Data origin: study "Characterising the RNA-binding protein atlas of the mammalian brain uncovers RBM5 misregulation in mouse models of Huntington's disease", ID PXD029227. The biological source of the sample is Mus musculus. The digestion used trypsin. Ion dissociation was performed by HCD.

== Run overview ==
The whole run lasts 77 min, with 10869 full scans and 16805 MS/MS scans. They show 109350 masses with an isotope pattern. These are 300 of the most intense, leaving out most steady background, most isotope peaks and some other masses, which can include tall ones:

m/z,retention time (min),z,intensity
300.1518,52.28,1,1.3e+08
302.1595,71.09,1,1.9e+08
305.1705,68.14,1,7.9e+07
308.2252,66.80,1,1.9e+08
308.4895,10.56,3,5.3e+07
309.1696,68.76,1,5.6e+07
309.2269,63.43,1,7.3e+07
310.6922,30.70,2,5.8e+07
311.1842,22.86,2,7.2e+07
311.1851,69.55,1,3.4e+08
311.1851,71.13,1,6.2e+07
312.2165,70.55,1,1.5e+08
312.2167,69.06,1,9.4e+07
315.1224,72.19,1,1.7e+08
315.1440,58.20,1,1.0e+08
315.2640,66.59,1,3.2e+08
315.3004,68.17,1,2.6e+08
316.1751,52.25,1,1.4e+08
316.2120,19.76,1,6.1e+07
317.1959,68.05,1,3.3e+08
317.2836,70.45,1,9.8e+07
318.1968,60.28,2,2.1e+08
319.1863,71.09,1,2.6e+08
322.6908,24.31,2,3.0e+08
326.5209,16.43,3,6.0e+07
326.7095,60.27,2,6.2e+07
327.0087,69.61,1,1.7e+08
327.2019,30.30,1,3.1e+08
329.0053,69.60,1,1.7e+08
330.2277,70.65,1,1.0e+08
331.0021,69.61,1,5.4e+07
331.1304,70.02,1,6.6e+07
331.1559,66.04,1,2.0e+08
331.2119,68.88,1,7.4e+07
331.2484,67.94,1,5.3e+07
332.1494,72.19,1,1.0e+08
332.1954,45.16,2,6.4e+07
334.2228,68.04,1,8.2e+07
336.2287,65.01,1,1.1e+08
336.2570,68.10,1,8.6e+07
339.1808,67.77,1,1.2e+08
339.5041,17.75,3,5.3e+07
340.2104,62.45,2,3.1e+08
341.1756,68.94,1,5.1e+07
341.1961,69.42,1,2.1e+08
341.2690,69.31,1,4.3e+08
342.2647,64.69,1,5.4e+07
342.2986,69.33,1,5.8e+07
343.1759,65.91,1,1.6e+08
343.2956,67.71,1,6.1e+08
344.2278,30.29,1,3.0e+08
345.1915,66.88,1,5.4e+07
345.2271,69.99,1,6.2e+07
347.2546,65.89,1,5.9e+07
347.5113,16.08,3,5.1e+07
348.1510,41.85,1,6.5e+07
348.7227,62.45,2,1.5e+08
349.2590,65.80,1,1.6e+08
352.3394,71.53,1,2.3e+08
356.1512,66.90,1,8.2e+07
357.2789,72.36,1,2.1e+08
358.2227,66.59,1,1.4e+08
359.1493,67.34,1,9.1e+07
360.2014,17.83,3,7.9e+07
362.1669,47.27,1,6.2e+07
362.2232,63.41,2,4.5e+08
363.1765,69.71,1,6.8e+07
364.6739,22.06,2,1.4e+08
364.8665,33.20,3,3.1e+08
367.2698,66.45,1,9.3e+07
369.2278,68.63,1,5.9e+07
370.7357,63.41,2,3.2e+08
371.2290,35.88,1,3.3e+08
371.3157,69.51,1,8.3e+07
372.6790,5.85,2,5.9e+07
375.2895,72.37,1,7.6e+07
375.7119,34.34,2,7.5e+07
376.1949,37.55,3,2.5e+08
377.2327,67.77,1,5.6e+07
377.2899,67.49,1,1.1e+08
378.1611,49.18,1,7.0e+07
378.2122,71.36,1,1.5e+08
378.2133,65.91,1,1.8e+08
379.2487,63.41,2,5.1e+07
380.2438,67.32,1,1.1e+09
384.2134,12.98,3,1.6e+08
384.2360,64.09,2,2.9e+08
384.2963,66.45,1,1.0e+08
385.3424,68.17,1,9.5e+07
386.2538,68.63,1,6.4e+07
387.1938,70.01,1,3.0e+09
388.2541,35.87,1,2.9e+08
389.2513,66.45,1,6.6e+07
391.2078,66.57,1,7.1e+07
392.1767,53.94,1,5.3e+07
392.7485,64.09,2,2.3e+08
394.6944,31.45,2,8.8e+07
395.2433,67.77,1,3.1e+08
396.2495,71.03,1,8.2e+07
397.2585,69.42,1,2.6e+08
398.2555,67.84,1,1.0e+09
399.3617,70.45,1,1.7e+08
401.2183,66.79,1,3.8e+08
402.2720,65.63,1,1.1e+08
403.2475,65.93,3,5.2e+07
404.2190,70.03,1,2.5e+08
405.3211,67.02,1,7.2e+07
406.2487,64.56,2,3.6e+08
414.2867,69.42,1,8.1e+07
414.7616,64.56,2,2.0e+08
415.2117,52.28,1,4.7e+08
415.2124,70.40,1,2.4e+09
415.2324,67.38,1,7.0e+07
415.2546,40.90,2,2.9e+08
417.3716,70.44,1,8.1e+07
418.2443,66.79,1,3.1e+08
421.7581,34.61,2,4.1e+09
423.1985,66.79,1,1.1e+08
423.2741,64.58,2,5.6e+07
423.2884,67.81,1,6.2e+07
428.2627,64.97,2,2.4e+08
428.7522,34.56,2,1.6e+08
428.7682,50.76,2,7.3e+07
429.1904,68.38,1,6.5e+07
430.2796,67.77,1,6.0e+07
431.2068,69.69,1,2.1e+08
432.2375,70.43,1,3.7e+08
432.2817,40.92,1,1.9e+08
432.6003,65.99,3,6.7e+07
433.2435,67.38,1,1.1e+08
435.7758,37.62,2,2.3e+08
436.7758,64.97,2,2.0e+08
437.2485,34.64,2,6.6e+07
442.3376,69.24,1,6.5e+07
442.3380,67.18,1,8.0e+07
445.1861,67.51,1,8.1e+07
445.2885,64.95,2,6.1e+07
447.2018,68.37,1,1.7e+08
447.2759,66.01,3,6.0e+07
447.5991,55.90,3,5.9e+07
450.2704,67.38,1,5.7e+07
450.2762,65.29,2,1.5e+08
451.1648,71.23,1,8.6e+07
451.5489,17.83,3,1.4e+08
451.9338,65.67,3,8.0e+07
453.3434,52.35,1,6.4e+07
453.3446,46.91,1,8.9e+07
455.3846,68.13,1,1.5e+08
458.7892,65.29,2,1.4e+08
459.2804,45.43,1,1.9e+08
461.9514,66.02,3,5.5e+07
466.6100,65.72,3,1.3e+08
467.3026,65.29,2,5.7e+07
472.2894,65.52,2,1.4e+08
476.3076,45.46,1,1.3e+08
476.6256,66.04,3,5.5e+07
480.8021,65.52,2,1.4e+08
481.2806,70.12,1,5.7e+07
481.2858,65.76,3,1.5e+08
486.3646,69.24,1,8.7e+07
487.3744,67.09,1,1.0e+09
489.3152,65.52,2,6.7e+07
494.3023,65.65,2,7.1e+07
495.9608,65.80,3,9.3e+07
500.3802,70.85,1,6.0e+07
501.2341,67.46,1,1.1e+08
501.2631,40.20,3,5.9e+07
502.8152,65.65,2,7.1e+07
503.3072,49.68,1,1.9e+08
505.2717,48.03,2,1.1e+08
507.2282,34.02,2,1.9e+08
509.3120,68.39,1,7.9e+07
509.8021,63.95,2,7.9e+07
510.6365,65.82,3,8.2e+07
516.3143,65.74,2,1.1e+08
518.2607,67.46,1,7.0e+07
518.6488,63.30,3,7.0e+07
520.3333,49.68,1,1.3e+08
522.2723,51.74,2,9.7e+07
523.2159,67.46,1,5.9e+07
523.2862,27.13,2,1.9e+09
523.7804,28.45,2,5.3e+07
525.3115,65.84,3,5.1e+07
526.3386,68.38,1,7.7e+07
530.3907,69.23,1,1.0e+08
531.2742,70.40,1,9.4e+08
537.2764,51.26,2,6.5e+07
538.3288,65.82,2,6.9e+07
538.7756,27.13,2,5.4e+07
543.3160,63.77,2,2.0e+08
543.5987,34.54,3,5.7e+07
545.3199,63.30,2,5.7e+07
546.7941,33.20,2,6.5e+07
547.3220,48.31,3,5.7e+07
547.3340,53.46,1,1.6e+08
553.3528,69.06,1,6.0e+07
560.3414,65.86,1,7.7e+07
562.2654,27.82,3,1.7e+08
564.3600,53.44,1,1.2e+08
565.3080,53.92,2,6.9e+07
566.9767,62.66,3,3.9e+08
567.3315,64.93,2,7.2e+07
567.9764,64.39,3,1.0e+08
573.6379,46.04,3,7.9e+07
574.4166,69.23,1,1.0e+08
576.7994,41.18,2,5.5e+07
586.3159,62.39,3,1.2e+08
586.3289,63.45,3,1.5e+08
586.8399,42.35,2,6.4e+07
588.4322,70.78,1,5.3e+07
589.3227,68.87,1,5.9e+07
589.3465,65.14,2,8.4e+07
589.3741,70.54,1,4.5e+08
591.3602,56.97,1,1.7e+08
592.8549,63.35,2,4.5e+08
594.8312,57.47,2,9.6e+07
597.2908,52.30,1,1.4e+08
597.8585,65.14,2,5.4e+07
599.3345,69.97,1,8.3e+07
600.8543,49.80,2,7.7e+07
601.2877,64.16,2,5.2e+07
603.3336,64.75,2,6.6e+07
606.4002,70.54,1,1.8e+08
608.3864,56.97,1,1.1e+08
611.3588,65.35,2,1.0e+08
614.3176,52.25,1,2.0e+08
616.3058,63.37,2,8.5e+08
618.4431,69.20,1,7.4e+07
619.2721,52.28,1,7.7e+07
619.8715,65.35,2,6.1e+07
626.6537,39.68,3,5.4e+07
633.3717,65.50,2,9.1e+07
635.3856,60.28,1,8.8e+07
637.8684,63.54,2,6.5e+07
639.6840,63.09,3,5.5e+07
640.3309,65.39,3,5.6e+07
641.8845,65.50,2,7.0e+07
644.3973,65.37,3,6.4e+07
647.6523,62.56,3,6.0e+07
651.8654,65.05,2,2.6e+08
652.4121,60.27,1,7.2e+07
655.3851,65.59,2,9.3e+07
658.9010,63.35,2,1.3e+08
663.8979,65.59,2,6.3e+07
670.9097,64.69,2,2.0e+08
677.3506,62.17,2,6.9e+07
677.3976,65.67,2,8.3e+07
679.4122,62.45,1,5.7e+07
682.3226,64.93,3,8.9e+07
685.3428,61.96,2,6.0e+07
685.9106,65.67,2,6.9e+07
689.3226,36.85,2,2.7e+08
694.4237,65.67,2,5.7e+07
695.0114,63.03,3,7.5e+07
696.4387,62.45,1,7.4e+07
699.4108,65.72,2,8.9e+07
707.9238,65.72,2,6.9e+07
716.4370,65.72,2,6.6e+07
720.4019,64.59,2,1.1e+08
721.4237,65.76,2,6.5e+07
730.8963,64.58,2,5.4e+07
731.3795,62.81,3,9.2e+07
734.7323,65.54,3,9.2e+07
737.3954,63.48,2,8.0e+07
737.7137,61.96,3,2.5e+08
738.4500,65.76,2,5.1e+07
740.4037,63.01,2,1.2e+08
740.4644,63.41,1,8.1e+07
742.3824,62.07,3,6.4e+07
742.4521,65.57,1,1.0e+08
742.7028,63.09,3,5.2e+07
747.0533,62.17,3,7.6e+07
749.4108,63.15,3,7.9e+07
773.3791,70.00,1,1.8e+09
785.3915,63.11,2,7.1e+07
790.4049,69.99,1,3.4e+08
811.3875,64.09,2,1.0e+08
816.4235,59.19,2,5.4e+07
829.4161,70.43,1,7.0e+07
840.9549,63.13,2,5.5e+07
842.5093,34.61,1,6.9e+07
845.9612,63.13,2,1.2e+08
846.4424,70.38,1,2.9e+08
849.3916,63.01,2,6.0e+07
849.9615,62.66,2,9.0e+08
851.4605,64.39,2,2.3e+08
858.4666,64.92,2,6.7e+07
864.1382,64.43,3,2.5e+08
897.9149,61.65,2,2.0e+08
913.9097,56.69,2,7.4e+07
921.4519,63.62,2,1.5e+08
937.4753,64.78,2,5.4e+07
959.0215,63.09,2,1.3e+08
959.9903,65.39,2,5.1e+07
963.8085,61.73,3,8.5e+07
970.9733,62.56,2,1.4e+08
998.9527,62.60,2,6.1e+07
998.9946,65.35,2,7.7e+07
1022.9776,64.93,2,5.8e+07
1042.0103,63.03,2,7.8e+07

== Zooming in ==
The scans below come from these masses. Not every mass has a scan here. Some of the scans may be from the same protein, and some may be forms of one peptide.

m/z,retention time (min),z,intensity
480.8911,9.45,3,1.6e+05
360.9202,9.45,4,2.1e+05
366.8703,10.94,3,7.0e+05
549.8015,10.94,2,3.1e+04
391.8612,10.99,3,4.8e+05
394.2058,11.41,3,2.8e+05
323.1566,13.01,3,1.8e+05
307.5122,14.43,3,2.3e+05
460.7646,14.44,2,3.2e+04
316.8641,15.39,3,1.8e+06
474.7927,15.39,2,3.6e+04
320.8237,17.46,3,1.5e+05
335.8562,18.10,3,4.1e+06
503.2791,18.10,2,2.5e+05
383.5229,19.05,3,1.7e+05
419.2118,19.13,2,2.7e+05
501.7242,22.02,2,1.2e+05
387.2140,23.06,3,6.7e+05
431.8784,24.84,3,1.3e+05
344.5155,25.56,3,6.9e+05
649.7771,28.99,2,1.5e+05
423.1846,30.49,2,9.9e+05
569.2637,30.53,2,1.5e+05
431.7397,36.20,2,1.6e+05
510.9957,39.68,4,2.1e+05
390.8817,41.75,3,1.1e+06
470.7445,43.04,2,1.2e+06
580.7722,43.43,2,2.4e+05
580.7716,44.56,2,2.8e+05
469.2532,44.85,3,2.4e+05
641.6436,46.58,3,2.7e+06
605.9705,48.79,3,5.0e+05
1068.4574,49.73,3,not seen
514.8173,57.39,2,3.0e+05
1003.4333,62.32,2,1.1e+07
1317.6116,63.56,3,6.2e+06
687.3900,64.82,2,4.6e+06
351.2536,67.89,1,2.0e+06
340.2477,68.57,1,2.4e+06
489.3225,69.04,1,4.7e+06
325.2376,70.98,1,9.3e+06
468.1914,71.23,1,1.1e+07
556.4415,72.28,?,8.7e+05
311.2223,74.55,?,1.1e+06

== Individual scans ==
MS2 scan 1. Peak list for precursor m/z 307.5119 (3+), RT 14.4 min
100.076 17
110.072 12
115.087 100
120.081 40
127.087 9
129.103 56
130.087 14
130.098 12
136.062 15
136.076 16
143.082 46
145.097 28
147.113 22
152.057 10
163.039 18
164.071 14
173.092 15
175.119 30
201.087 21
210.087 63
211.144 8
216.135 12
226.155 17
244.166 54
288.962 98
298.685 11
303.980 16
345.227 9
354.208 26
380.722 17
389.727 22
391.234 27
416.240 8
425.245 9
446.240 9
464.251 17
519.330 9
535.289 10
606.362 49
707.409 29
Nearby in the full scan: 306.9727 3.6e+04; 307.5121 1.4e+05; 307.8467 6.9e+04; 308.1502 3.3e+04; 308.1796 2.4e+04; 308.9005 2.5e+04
Explained peaks:
147.113  y1
244.166  y2
391.234  y3
519.330  y4
606.362  y5
707.409  y6
354.208  y6^2
389.727  y7^2
425.245  y8^2
143.082  b2
129.103  y1-H2O
130.087  y1-NH3
226.155  y2-H2O
380.722  y7-H2O^2
416.240  y8-H2O^2
115.087  a2
145.097  internal-AT-CO
173.092  internal-AT
216.135  internal-SK
464.251  internal-TSKF
120.081  immonium F
Possible identities:
  AAATSKFPK | high

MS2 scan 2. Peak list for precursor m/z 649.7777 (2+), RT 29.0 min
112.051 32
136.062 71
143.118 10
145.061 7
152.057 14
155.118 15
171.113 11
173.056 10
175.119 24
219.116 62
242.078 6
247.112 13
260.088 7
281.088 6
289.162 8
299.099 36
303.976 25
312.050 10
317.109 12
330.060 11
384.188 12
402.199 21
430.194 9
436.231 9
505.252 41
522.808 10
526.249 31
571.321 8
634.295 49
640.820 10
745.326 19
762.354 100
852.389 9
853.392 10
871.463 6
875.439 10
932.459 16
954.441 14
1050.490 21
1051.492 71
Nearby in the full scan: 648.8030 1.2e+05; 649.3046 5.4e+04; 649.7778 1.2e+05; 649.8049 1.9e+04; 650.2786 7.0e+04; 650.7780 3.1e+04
Explained peaks: -
Possible identities: not identified

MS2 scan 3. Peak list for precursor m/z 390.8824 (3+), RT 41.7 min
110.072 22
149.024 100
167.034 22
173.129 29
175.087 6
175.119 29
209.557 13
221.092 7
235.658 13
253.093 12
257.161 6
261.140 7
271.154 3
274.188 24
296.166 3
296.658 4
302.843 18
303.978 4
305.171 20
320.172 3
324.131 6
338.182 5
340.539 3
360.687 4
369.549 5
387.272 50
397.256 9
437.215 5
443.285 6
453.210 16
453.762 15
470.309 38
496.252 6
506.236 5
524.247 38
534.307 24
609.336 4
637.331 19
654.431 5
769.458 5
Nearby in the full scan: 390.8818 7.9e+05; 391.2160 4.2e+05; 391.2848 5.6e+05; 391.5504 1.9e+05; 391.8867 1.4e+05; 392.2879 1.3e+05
Explained peaks:
175.119  y1
274.188  y2
387.272  y3
534.307  y4
338.182  b3
453.210  b4
524.247  b5
637.331  b6
257.161  y2-NH3
470.309  y4-CH4SO
654.431  y6-CH4SO
769.458  y7-CH4SO
320.172  b3-H2O
506.236  b5-H2O
173.129  a2
496.252  a5
609.336  a6
369.549  precursor-CH4SO^3
253.093  internal-HD
324.131  internal-HDA
437.215  internal-LHDA
110.072  immonium H
Possible identities:
  SLHDAIM[Oxidation]IVR | high

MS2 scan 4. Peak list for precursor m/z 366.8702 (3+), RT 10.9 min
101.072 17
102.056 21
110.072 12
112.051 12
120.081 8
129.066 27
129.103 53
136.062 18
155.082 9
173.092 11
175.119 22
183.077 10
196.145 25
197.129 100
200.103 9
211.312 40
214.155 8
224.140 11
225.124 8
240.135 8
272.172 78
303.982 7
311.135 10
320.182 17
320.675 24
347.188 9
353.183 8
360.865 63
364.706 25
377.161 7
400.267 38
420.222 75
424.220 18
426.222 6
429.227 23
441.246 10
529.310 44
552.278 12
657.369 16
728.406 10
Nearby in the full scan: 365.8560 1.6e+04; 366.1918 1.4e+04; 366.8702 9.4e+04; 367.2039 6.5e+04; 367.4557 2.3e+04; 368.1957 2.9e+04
Explained peaks:
175.119  y1
272.172  y2
400.267  y3
529.310  y4
657.369  y5
728.406  y6
364.706  y6^2
429.227  y7^2
320.182  y5-H2O^2
320.675  y5-NH3^2
420.222  y7-H2O^2
224.140  b2-H2O
225.124  b2-NH3
353.183  b3-H2O
424.220  b4-H2O
552.278  b5-H2O
101.072  a1
214.155  a2
360.865  precursor-H2O^3
200.103  internal-AQ
102.056  immonium E
Possible identities:
  QIEAQEKPR | high

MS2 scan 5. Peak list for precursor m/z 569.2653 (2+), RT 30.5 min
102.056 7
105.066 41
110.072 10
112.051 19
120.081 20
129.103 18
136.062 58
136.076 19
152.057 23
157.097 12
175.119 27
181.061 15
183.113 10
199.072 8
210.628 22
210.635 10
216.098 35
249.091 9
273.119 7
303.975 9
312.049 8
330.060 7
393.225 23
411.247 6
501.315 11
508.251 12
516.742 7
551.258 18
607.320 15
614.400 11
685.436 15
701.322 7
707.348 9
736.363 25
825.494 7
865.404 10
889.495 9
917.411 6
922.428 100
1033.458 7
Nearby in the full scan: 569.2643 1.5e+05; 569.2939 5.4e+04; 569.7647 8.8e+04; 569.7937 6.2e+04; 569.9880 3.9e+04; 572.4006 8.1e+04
Explained peaks:
175.119  y1
393.225  y3
508.251  y4
607.320  y5
736.363  y6
865.404  y7
922.428  y8
216.098  b2
273.119  b3
1033.458  y9-NH3
516.742  y9-H2O^2
199.072  b2-NH3
102.056  immonium E
120.081  immonium F
Possible identities:
  SQGEEVDFAR | high
Likely interfering peptide: M[Oxidation]TGM[Oxidation]ALQVVR, charge 2, m/z 569.29; its peaks: b2 249.091, y4 501.315, y5 614.400, y6 685.436, y8 889.495

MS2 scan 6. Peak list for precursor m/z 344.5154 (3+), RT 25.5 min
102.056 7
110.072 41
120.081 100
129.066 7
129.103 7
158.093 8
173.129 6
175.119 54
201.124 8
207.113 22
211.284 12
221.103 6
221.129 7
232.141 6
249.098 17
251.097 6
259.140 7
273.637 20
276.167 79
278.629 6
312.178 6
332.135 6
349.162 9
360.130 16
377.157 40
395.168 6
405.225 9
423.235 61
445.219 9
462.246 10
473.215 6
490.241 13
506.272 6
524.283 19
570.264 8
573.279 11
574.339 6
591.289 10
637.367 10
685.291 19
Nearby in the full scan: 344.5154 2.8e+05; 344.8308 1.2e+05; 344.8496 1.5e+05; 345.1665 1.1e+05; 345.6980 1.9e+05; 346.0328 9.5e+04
Explained peaks:
175.119  y1
276.167  y2
423.235  y3
524.283  y4
637.367  y5
395.168  b3
158.093  y1-NH3
259.140  y2-NH3
405.225  y3-H2O
506.272  y4-H2O
377.157  b3-H2O
490.241  b4-H2O
591.289  b5-H2O
102.056  a1
110.072  immonium H
120.081  immonium F
Possible identities:
  EQHLTFTR | high

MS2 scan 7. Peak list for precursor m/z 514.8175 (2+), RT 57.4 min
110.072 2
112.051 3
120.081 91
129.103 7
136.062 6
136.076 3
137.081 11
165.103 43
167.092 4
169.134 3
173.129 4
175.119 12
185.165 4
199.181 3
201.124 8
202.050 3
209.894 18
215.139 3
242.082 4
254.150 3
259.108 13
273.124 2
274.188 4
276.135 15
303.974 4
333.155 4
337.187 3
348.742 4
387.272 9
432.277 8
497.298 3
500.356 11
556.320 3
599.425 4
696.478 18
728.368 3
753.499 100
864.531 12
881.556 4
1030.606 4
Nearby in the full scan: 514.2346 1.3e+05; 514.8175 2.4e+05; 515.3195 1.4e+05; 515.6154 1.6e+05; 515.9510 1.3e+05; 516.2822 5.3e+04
Explained peaks:
175.119  y1
274.188  y2
387.272  y3
500.356  y4
599.425  y5
696.478  y6
348.742  y6^2
753.499  y7
881.556  y8
276.135  b2
333.155  b3
864.531  y8-NH3
259.108  b2-NH3
254.150  internal-GPV
120.081  immonium F
Possible identities:
  FQGPVLLVR | high

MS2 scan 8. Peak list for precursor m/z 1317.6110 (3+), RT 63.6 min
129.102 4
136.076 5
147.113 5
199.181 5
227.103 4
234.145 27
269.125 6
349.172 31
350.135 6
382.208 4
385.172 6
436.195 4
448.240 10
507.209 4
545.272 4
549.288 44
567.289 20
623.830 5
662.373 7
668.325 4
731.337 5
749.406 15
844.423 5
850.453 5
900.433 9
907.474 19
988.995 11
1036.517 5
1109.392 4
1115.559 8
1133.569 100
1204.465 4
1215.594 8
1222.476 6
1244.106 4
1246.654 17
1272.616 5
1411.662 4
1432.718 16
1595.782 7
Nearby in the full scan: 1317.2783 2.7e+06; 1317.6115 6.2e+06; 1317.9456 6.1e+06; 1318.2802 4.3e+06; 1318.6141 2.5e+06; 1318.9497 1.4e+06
Explained peaks: -
Possible identities: no confident match

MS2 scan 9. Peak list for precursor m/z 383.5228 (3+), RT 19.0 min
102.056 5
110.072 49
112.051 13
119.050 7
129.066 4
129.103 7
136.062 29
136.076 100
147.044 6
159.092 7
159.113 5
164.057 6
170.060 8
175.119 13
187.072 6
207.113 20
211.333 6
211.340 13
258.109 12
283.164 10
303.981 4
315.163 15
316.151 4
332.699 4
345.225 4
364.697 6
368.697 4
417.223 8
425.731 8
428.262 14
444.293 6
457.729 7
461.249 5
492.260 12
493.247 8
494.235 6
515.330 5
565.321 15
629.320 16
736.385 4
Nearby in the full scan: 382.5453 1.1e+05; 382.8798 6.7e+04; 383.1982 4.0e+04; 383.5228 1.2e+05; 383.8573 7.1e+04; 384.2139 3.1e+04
Explained peaks:
175.119  y1
492.260  y4
629.320  y5
315.163  y5^2
364.697  y6^2
457.729  y8^2
493.247  y9^2
428.262  y4-CH4SO
565.321  y5-CH4SO
283.164  y5-CH4SO^2
332.699  y6-CH4SO^2
425.731  y8-CH4SO^2
461.249  y9-CH4SO^2
207.113  a2
129.066  internal-AG
187.072  internal-GE
258.109  internal-AGE
102.056  immonium E
110.072  immonium H
136.076  immonium Y
Possible identities:
  YAGEVHGM[Oxidation]IR | high
Likely interfering peptide: HDLQHAVVAR, charge 3, m/z 382.55; its peaks: y3 345.225, y4 444.293, b4 494.235, y5 515.330

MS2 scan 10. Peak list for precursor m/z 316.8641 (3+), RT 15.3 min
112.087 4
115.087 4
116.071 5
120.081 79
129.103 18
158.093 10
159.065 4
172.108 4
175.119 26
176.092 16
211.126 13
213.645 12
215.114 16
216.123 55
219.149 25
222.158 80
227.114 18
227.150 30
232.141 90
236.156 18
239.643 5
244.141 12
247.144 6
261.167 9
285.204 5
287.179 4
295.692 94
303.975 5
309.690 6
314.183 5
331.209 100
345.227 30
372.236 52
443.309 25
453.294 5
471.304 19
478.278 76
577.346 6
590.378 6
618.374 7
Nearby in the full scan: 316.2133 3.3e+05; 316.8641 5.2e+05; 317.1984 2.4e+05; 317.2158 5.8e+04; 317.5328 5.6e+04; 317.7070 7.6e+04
Explained peaks:
175.119  y1
232.141  y2
331.209  y3
478.278  y4
239.643  y4^2
577.346  y5
244.141  b2
372.236  b3
471.304  b4
236.156  b4^2
618.374  b5
309.690  b5^2
158.093  y1-NH3
215.114  y2-NH3
314.183  y3-NH3
227.114  b2-NH3
453.294  b4-H2O
227.150  b4-H2O^2
443.309  a4
590.378  a5
219.149  internal-VF-CO
247.144  internal-VF
285.204  internal-RK
112.087  immonium R-NH3
120.081  immonium F
Possible identities:
  SRKVFVGR | high

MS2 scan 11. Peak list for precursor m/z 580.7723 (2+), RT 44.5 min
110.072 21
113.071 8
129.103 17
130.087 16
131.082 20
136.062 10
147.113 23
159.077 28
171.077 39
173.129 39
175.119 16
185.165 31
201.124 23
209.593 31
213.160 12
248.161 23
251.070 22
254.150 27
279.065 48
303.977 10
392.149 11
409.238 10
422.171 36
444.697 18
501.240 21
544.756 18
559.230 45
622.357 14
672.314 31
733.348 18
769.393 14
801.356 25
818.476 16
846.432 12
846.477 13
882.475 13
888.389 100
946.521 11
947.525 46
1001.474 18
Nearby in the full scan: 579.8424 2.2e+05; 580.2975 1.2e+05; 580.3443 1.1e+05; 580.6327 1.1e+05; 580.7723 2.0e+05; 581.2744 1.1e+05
Explained peaks:
147.113  y1
248.161  y2
622.357  y5
769.393  y6
882.475  y7
279.065  b2
392.149  b3
129.103  y1-H2O
130.087  y1-NH3
818.476  y7-CH4SO
251.070  a2
Possible identities:
  DM[Dioxidation]LM[Oxidation]QFVTK | fairly high

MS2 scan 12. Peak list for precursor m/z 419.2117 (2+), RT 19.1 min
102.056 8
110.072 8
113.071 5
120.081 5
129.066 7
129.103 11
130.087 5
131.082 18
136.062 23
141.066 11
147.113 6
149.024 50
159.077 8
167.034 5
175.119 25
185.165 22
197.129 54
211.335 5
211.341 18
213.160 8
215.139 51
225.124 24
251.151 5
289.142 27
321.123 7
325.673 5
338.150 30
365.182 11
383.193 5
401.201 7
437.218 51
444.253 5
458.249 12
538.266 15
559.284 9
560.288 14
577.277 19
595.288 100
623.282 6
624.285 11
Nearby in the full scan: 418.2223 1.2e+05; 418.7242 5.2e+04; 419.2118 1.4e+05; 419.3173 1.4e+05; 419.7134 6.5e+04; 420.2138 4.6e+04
Explained peaks:
175.119  y1
338.150  y2
437.218  y3
538.266  y4
595.288  y5
401.201  b4
321.123  y2-NH3
577.277  y5-H2O
289.142  y5-H2O^2
225.124  b2-H2O
383.193  b4-H2O
102.056  a1
215.139  a2
131.082  internal-GT-CO
141.066  internal-GT-H2O
159.077  internal-GT
Possible identities:
  ELGTVM[Dioxidation]R | fairly high

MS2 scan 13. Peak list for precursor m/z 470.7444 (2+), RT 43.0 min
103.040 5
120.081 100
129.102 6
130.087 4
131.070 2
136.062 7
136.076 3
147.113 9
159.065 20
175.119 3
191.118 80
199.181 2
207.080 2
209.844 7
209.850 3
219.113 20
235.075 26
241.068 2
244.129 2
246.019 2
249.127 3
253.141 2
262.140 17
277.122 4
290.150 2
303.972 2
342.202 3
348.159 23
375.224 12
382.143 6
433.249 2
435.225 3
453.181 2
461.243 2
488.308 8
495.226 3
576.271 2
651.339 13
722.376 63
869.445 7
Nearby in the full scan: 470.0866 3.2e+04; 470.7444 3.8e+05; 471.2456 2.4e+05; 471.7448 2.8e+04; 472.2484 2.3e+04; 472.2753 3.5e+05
Explained peaks:
147.113  y1
262.140  y2
375.224  y3
488.308  y4
651.339  y5
722.376  y6
869.445  y7
435.225  y7^2
219.113  b2
290.150  b3
453.181  b4
129.102  y1-H2O
130.087  y1-NH3
244.129  y2-H2O
191.118  a2
207.080  internal-AM[Dioxidation]-CO
235.075  internal-AM[Dioxidation]
249.127  internal-M[Dioxidation]I-CO
277.122  internal-M[Dioxidation]I
342.202  internal-IID
348.159  internal-AM[Dioxidation]I
382.143  internal-FAM[Dioxidation]
461.243  internal-AM[Dioxidation]II
495.226  internal-FAM[Dioxidation]I
120.081  immonium F
Possible identities:
  AFAM[Dioxidation]IIDK | fairly high

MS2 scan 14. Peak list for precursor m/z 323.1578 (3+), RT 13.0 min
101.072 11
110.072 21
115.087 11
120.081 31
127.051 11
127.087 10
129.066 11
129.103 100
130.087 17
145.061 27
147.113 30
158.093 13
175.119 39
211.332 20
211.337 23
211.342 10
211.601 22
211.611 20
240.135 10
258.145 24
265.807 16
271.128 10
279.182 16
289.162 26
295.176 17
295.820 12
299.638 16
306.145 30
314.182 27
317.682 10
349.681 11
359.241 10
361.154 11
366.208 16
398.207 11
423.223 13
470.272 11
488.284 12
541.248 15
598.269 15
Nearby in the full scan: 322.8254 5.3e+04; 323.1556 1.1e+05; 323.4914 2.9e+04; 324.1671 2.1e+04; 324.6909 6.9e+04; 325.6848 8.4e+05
Explained peaks:
147.113  y1
423.223  y3
349.681  y5^2
398.207  y6^2
265.807  y6^3
129.103  y1-H2O
130.087  y1-NH3
258.145  y2-H2O
317.682  y5-CH4SO^2
366.208  y6-CH4SO^2
145.061  a2
120.081  immonium F
Possible identities:
  DGPM[Oxidation]KFEK | high

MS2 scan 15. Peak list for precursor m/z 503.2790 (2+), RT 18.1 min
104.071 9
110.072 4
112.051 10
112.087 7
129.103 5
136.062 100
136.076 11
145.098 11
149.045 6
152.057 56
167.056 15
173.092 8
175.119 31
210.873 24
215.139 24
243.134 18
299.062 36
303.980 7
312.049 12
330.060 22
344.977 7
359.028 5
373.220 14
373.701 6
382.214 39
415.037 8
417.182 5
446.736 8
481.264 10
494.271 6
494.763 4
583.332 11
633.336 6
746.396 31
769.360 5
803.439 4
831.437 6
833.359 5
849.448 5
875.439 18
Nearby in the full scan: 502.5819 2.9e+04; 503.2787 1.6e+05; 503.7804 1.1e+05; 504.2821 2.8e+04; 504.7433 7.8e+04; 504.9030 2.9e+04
Explained peaks:
175.119  y1
373.220  y3
382.214  y6^2
446.736  y7^2
243.134  b2
633.336  b5
831.437  b7
583.332  y5-NH3
746.396  y6-NH3
373.701  y6-NH3^2
875.439  y7-NH3
215.139  a2
803.439  a7
494.271  precursor-H2O^2
494.763  precursor-NH3^2
112.087  immonium R-NH3
136.076  immonium Y
Possible identities:
  IEYARPTR | high

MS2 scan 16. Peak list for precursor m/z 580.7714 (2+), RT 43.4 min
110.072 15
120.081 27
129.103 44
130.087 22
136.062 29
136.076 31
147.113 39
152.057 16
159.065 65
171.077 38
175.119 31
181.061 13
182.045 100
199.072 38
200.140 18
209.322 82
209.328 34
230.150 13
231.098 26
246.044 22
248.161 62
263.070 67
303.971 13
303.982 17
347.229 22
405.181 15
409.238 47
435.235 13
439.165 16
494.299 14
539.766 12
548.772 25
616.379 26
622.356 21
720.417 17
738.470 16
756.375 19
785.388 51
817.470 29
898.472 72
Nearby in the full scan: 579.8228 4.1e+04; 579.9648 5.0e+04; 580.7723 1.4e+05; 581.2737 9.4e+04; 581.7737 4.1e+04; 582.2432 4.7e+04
The same precursor as scan 11. A modification may sit on another residue here, which would move the fragments between the two sites. Shared peaks include that scan's y1, y2 and y5.
Explained peaks:
147.113  y1
248.161  y2
347.229  y3
494.299  y4
622.356  y5
785.388  y6
898.472  y7
263.070  b2
129.103  y1-H2O
130.087  y1-NH3
230.150  y2-H2O
199.072  b2-CH4SO
548.772  precursor-CH4SO^2
405.181  internal-LM[Dioxidation]Q
439.165  internal-M[Dioxidation]QF
120.081  immonium F
Possible identities:
  DM[Oxidation]LM[Dioxidation]QFVTK | fairly high

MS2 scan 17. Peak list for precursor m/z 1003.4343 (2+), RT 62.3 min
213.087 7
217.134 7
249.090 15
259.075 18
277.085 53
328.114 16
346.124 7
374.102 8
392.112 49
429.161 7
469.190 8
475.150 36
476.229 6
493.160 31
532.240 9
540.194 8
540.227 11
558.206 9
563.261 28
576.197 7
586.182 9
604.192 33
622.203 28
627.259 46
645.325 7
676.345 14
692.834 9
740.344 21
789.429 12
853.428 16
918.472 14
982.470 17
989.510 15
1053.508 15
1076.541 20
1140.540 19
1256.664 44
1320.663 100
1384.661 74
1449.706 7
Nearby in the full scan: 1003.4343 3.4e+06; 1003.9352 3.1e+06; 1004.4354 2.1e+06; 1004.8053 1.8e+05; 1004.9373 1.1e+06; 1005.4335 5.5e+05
Explained peaks:
469.190  y3
540.227  y4
627.259  y5
740.344  y6
853.428  y7
982.470  y8
1053.508  y9
1140.540  y10
1384.661  y12
692.834  y12^2
277.085  b2
392.112  b3
493.160  b4
622.203  b5
213.087  b2-CH4SO
259.075  b2-H2O
328.114  b3-CH4SO
374.102  b3-H2O
429.161  b4-CH4SO
475.150  b4-H2O
558.206  b5-CH4SO
604.192  b5-H2O
249.090  a2
346.124  internal-EDT
532.240  internal-PFSAE
645.325  internal-PFSAEL
Possible identities:
  M[Oxidation]EDTEPFSAELLSAMM[Dioxidation]R | low
  M[Oxidation]EDTEPFSAELLSAM[Dioxidation]MR | low
The fragments leave the site open.

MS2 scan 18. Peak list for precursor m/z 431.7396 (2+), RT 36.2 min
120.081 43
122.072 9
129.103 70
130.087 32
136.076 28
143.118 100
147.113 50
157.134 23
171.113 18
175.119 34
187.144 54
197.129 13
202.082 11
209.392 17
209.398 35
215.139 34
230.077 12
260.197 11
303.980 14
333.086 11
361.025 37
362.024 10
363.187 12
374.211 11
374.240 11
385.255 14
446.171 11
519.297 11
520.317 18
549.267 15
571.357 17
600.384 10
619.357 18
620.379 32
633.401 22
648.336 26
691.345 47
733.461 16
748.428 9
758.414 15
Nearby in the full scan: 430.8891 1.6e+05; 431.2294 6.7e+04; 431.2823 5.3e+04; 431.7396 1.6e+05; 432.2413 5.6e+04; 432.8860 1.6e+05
Explained peaks:
147.113  y1
260.197  y2
520.317  y4
633.401  y5
748.428  y6
230.077  b2
129.103  y1-H2O
130.087  y1-NH3
202.082  a2
Possible identities:
  NDIM[Oxidation]LIK | fairly high

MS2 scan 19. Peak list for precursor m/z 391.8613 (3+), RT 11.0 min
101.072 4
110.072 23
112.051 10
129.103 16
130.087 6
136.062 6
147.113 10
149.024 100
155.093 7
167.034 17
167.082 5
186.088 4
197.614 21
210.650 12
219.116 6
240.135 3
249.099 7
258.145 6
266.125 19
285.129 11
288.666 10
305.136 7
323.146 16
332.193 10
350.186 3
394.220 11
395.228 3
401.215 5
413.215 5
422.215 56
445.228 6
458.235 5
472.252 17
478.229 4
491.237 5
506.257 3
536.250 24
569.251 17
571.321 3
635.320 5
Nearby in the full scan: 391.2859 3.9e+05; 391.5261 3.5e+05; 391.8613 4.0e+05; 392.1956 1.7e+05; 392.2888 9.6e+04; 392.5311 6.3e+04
Explained peaks:
147.113  y1
536.250  y4
129.103  y1-H2O
130.087  y1-NH3
258.145  y2-NH3
472.252  y4-CH4SO
101.072  immonium Q
Possible identities:
  TYPLYM[Oxidation]NQK | medium
  SRSHSRNSDK | very low
More than one peptide fits the precursor and some of the fragments.

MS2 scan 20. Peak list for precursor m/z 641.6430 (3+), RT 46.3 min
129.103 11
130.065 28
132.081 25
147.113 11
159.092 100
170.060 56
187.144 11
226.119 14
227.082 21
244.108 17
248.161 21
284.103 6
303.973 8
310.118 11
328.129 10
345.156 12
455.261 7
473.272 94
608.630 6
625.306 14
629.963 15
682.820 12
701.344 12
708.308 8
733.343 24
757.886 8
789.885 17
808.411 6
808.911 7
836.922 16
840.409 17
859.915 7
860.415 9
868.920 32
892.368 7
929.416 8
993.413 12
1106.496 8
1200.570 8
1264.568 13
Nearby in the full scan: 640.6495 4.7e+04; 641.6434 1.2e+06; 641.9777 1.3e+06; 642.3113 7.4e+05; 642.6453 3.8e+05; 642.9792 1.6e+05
Explained peaks:
147.113  y1
248.161  y2
473.272  y4
625.306  y10^2
682.820  y11^2
733.343  y12^2
789.885  y13^2
840.409  y14^2
868.920  y15^2
244.108  b2
345.156  b3
129.103  y1-H2O
455.261  y4-H2O
701.344  y12-CH4SO^2
757.886  y13-CH4SO^2
808.411  y14-CH4SO^2
836.922  y15-CH4SO^2
859.915  y15-H2O^2
860.415  y15-NH3^2
226.119  internal-PQ
159.092  immonium W
808.911  y14-CH4SO^2 13C
Possible identities:
  WGTLTDC[Carbamidomethyl]VVM[Oxidation]RDPQTK | high

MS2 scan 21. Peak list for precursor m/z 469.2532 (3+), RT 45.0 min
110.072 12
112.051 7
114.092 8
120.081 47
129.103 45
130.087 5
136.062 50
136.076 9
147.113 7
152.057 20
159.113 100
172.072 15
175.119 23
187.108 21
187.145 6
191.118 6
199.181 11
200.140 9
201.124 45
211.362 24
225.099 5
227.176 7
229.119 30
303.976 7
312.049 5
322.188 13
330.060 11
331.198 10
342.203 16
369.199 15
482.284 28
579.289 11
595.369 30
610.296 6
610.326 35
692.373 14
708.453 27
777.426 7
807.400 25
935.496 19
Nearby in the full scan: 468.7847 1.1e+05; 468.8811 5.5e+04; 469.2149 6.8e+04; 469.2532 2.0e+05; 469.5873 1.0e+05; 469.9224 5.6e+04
Explained peaks:
175.119  y1
322.188  y2
579.289  y4
692.373  y5
807.400  y6
935.496  y7
610.326  y10^2
187.108  b2
159.113  a2
120.081  immonium F
Possible identities:
  SVGNIKDIQEFR | high
Likely interfering peptide: DILLIGHR, charge 2, m/z 468.78; its peaks: b2 229.119, b3 342.203, y3 369.199, y4 482.284, y5 595.369, y6 708.453

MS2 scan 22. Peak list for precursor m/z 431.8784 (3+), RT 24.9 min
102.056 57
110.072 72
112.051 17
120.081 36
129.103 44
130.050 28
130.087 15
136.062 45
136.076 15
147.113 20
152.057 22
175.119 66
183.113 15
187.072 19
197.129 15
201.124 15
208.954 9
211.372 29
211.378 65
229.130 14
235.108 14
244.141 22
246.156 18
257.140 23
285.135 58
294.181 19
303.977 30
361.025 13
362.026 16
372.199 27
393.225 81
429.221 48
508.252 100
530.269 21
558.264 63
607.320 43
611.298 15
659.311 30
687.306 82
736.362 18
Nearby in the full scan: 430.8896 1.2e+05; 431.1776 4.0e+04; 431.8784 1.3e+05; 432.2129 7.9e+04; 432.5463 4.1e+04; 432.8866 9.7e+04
Relative to scan 5, this peptide measures about 156.10 Da heavier. Shared peaks include scan 5's y1, y3, y4, y5 and y6. Moved by the same mass: scan 5's b2 to 372.199 (b3 here), b3 to 429.221 (b4 here).
Explained peaks:
175.119  y1
246.156  y2
393.225  y3
508.252  y4
607.320  y5
736.362  y6
244.141  b2
372.199  b3
429.221  b4
558.264  b5
687.306  b6
229.130  y2-NH3
530.269  a5
659.311  a6
187.072  internal-GE
102.056  immonium E
120.081  immonium F
Possible identities:
  RSQGEEVDFAR | high

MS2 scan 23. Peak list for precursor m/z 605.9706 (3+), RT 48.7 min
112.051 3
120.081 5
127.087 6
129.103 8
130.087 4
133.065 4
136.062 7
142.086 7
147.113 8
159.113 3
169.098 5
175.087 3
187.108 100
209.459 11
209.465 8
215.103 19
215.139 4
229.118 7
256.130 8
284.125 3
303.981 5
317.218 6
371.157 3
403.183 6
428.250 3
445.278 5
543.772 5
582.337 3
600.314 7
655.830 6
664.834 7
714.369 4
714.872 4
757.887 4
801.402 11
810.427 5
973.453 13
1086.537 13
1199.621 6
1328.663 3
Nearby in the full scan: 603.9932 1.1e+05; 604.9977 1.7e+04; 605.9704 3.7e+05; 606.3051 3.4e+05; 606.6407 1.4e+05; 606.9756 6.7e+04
Explained peaks:
147.113  y1
317.218  y3
159.113  y3^2
445.278  y4
582.337  y5
810.427  y7
973.453  y8
1086.537  y9
543.772  y9^2
1199.621  y10
600.314  y10^2
1328.663  y11
664.834  y11^2
714.369  y12^2
757.887  y13^2
801.402  y14^2
215.103  b2
129.103  y1-H2O
130.087  y1-NH3
428.250  y4-NH3
655.830  y11-H2O^2
284.125  b3-H2O
371.157  b4-H2O
187.108  a2
229.118  internal-VE
403.183  internal-SSVE
714.872  y12^2 13C
Possible identities:
  DVSSVELLM[Dioxidation]NNHQGIK | fairly high

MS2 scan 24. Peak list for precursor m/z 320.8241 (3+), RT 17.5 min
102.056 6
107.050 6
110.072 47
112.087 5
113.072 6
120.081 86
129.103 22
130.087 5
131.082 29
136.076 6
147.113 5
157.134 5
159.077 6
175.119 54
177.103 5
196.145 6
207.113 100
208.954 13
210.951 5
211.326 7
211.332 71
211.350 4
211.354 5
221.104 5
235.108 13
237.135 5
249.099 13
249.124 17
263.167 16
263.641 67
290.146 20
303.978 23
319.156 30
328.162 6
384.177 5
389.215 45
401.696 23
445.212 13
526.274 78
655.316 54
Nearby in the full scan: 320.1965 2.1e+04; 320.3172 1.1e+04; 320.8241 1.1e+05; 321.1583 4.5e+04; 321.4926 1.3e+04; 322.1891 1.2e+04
Explained peaks:
175.119  y1
290.146  y2
389.215  y3
526.274  y4
263.641  y4^2
655.316  y5
328.162  y5^2
401.696  y6^2
445.212  y7^2
159.077  b2
319.156  y5-H2O^2
131.082  a2
207.113  internal-SF-CO
235.108  internal-SF
237.135  internal-HV
102.056  immonium E
110.072  immonium H
112.087  immonium R-NH3
120.081  immonium F
Possible identities:
  ASFEHVDR | high

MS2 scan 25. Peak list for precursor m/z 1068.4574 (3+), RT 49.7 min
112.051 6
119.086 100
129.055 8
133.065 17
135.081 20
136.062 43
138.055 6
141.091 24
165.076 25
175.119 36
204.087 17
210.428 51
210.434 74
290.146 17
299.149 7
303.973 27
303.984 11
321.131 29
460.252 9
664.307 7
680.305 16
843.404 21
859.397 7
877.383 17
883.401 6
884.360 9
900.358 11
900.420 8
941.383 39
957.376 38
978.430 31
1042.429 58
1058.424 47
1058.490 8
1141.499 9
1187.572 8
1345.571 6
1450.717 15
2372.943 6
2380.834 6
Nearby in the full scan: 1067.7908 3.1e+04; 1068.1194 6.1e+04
Explained peaks: -
Possible identities: no peptide assigned

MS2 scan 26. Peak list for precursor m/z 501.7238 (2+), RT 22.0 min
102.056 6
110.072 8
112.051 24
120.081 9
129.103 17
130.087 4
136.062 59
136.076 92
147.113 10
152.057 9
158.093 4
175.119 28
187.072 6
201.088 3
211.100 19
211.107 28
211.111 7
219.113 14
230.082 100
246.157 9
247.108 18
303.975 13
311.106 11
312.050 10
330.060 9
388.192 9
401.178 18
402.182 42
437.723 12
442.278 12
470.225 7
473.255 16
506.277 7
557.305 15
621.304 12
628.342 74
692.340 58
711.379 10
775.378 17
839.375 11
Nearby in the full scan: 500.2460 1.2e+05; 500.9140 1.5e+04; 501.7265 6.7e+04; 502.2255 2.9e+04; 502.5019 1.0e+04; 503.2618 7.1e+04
Explained peaks:
175.119  y1
246.157  y2
506.277  y4
621.304  y5
692.340  y6
839.375  y7
311.106  b2
158.093  y1-NH3
442.278  y4-CH4SO
557.305  y5-CH4SO
628.342  y6-CH4SO
775.378  y7-CH4SO
247.108  b2-CH4SO
136.076  immonium Y
Possible identities:
  YM[Oxidation]ADM[Oxidation]IAR | high

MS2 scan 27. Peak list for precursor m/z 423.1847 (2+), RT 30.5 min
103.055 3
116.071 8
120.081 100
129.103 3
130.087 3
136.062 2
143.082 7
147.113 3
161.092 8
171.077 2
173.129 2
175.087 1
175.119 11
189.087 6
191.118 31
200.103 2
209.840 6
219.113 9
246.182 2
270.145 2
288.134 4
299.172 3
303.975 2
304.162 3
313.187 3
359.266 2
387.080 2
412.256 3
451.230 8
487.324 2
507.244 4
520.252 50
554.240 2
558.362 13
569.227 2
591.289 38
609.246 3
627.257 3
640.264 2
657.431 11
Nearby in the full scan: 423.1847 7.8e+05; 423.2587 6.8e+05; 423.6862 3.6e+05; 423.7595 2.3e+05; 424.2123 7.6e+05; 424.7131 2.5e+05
Explained peaks: -
Possible identities: no peptide assigned

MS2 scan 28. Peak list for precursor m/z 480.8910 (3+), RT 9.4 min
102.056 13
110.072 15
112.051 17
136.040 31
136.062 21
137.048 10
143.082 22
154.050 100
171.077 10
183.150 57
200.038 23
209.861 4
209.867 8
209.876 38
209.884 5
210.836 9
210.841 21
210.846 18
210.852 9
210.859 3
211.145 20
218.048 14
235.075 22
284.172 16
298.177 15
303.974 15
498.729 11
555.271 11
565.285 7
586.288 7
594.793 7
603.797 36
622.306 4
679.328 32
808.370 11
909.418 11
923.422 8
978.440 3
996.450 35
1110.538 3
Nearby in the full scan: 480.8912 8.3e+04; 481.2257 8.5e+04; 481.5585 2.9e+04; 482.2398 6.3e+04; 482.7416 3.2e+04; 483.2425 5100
Explained peaks:
284.172  y2
565.285  y5
622.306  y6
679.328  y7
808.370  y8
909.418  y9
996.450  y10
498.729  y10^2
555.271  y11^2
603.797  y12^2
235.075  b2
978.440  y10-H2O
594.793  y12-H2O^2
171.077  b2-CH4SO
298.177  internal-PLS
102.056  immonium E
110.072  immonium H
Possible identities:
  SM[Oxidation]PLSTEGGGSHHK | high

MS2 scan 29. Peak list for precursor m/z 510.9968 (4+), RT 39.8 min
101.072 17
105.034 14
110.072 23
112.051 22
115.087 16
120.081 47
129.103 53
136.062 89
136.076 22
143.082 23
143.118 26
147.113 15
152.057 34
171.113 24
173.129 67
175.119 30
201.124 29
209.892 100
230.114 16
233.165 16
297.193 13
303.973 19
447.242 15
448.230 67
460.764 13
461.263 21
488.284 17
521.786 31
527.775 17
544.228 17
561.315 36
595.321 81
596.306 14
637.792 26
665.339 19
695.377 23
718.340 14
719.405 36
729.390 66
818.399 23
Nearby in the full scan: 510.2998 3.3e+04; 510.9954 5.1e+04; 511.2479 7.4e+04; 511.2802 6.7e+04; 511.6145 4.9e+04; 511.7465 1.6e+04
Explained peaks: -
Possible identities: no confident match

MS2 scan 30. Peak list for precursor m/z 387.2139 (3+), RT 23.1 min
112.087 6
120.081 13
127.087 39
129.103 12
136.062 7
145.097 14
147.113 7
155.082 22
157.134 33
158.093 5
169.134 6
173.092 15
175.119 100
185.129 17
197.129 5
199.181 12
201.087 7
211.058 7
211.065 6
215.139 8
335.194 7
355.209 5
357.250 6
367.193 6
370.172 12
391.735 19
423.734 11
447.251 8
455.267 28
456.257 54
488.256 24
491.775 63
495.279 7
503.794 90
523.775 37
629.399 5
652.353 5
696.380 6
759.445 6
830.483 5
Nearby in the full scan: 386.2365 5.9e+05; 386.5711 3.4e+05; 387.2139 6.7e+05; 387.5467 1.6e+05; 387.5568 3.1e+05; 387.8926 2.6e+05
Explained peaks:
175.119  y1
367.193  y6^2
423.734  y7^2
488.256  y8^2
523.775  y9^2
185.129  b2
158.093  y1-NH3
355.209  y3-CH4SO
335.194  y6-CH4SO^2
391.735  y7-CH4SO^2
456.257  y8-CH4SO^2
491.775  y9-CH4SO^2
157.134  a2
112.087  immonium R-NH3
Possible identities:
  LAELTGRPM[Oxidation]R | high

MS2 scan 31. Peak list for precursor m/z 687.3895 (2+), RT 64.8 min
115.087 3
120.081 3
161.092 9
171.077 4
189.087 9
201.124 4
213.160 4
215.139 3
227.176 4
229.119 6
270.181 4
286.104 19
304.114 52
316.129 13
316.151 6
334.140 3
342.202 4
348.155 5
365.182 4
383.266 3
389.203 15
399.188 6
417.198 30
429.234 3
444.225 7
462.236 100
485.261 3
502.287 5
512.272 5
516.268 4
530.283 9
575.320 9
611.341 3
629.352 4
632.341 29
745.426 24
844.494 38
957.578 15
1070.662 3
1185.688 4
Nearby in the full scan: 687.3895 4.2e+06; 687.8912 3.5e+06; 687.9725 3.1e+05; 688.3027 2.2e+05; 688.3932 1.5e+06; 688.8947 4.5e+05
Explained peaks:
365.182  y2
462.236  y3
575.320  y4
632.341  y5
745.426  y6
844.494  y7
957.578  y8
1070.662  y9
1185.688  y10
189.087  b2
304.114  b3
417.198  b4
530.283  b5
629.352  b6
348.155  y2-NH3
444.225  y3-H2O
171.077  b2-H2O
286.104  b3-H2O
399.188  b4-H2O
512.272  b5-H2O
611.341  b6-H2O
161.092  a2
389.203  a4
502.287  a5
201.124  internal-DL-CO
213.160  internal-IV
227.176  internal-LI
229.119  internal-DL
270.181  internal-VLG
316.129  internal-PW[Dioxidation]
316.151  internal-SDL
342.202  internal-DLI
383.266  internal-IVLG
429.234  internal-SDLI
Possible identities:
  TSDLIVLGLPW[Dioxidation]K | fairly high

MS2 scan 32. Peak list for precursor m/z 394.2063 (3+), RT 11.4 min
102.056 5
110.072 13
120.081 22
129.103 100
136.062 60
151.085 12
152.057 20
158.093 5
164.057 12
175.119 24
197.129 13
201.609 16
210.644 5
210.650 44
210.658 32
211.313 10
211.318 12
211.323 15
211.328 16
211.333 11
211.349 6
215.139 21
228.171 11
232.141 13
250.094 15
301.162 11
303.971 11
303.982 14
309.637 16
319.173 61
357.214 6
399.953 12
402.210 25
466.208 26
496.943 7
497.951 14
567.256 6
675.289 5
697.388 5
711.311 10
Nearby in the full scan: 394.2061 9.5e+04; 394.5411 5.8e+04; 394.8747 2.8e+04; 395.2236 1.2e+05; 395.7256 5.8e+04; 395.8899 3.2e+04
Explained peaks:
175.119  y1
232.141  y2
319.173  y3
466.208  y4
567.256  y5
711.311  y7
228.171  b2
357.214  b3
158.093  y1-NH3
301.162  y3-H2O
151.085  y3-H2O^2
402.210  y4-CH4SO
697.388  b7-H2O
102.056  immonium E
Possible identities:
  VKEIGSTM[Oxidation]SGR | high

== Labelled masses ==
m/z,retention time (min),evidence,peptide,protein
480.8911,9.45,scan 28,SM[Oxidation]PLSTEGGGSHHK,Hnrnpll
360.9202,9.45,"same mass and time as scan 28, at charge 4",SM[Oxidation]PLSTEGGGSHHK,Hnrnpll
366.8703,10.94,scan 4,QIEAQEKPR,Sptbn1
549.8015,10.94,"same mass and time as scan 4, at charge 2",QIEAQEKPR,Sptbn1
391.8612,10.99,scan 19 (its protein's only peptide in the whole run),TYPLYM[Oxidation]NQK (uncertain),"Nmi, if the peptide is right (rests on one peptide)"
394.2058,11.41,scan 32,VKEIGSTM[Oxidation]SGR,Sap18
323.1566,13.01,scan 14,DGPM[Oxidation]KFEK,Lsm14a
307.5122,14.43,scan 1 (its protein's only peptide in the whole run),AAATSKFPK,Mrpl57 (rests on one peptide)
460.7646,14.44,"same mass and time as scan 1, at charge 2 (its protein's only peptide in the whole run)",AAATSKFPK,Mrpl57 (rests on one peptide)
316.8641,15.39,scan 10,SRKVFVGR,Tardbp
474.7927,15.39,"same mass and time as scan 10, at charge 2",SRKVFVGR,Tardbp
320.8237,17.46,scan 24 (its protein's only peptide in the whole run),ASFEHVDR,Mras (rests on one peptide)
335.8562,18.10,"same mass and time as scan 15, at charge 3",IEYARPTR,Hnrnpll
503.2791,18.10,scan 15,IEYARPTR,Hnrnpll
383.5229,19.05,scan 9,YAGEVHGM[Oxidation]IR,Pi4ka
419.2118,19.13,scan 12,ELGTVM[Dioxidation]R,Calm1 (or a close relative)
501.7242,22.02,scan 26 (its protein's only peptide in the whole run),YM[Oxidation]ADM[Oxidation]IAR,Cmbl (rests on one peptide)
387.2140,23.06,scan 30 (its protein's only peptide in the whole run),LAELTGRPM[Oxidation]R,Brcc3 (rests on one peptide)
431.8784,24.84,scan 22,RSQGEEVDFAR,Ddah1
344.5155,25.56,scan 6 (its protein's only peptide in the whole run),EQHLTFTR,Ank3 (rests on one peptide)
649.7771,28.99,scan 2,unassigned,-
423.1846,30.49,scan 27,unassigned,-
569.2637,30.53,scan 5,SQGEEVDFAR,Ddah1
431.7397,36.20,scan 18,NDIM[Oxidation]LIK,"Trypsin (P00761) of Sus scrofa (or a close relative), a contaminant"
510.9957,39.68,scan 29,unassigned,-
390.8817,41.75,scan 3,SLHDAIM[Oxidation]IVR,Cct7
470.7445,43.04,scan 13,AFAM[Dioxidation]IIDK,Pcbp1 (or a close relative)
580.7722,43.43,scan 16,DM[Oxidation]LM[Dioxidation]QFVTK,Dnm1
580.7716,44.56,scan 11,DM[Dioxidation]LM[Oxidation]QFVTK,Dnm1
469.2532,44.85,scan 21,SVGNIKDIQEFR,Gria3
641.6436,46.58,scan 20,WGTLTDC[Carbamidomethyl]VVM[Oxidation]RDPQTK,Hnrnpa3
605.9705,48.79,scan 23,DVSSVELLM[Dioxidation]NNHQGIK,Sptbn1
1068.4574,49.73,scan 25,unassigned,-
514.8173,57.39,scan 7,FQGPVLLVR,Abhd16a
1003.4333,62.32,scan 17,M[Oxidation]EDTEPFSAELLSAMM[Dioxidation]R (site uncertain),Gnao1
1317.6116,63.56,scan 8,unassigned,-
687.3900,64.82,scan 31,TSDLIVLGLPW[Dioxidation]K,Tardbp
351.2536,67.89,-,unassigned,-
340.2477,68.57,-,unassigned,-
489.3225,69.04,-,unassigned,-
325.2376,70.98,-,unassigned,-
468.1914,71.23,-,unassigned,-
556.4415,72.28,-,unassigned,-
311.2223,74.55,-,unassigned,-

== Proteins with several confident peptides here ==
- Scans 4 and 23: 2 peptides of Spectrin beta chain, non-erythrocytic 1 (Sptbn1, Q62261). These scans cover residues 1933-1957 of its 2363 residues.
- Scans 5 and 22: 2 peptides of N(G),N(G)-dimethylarginine dimethylaminohydrolase 1 (Ddah1, Q9CWS0). These scans cover residues 32-42 of its 285 residues.
- Scans 10 and 31: 2 peptides of TAR DNA-binding protein 43 (Tardbp, Q921F2). These scans cover residues 103-114 and 190-197 of its 414 residues.
- Scans 15 and 28: 2 peptides of Heterogeneous nuclear ribonucleoprotein L-like (Hnrnpll, Q921F4). These scans cover residues 107-120 and 288-295 of its 591 residues.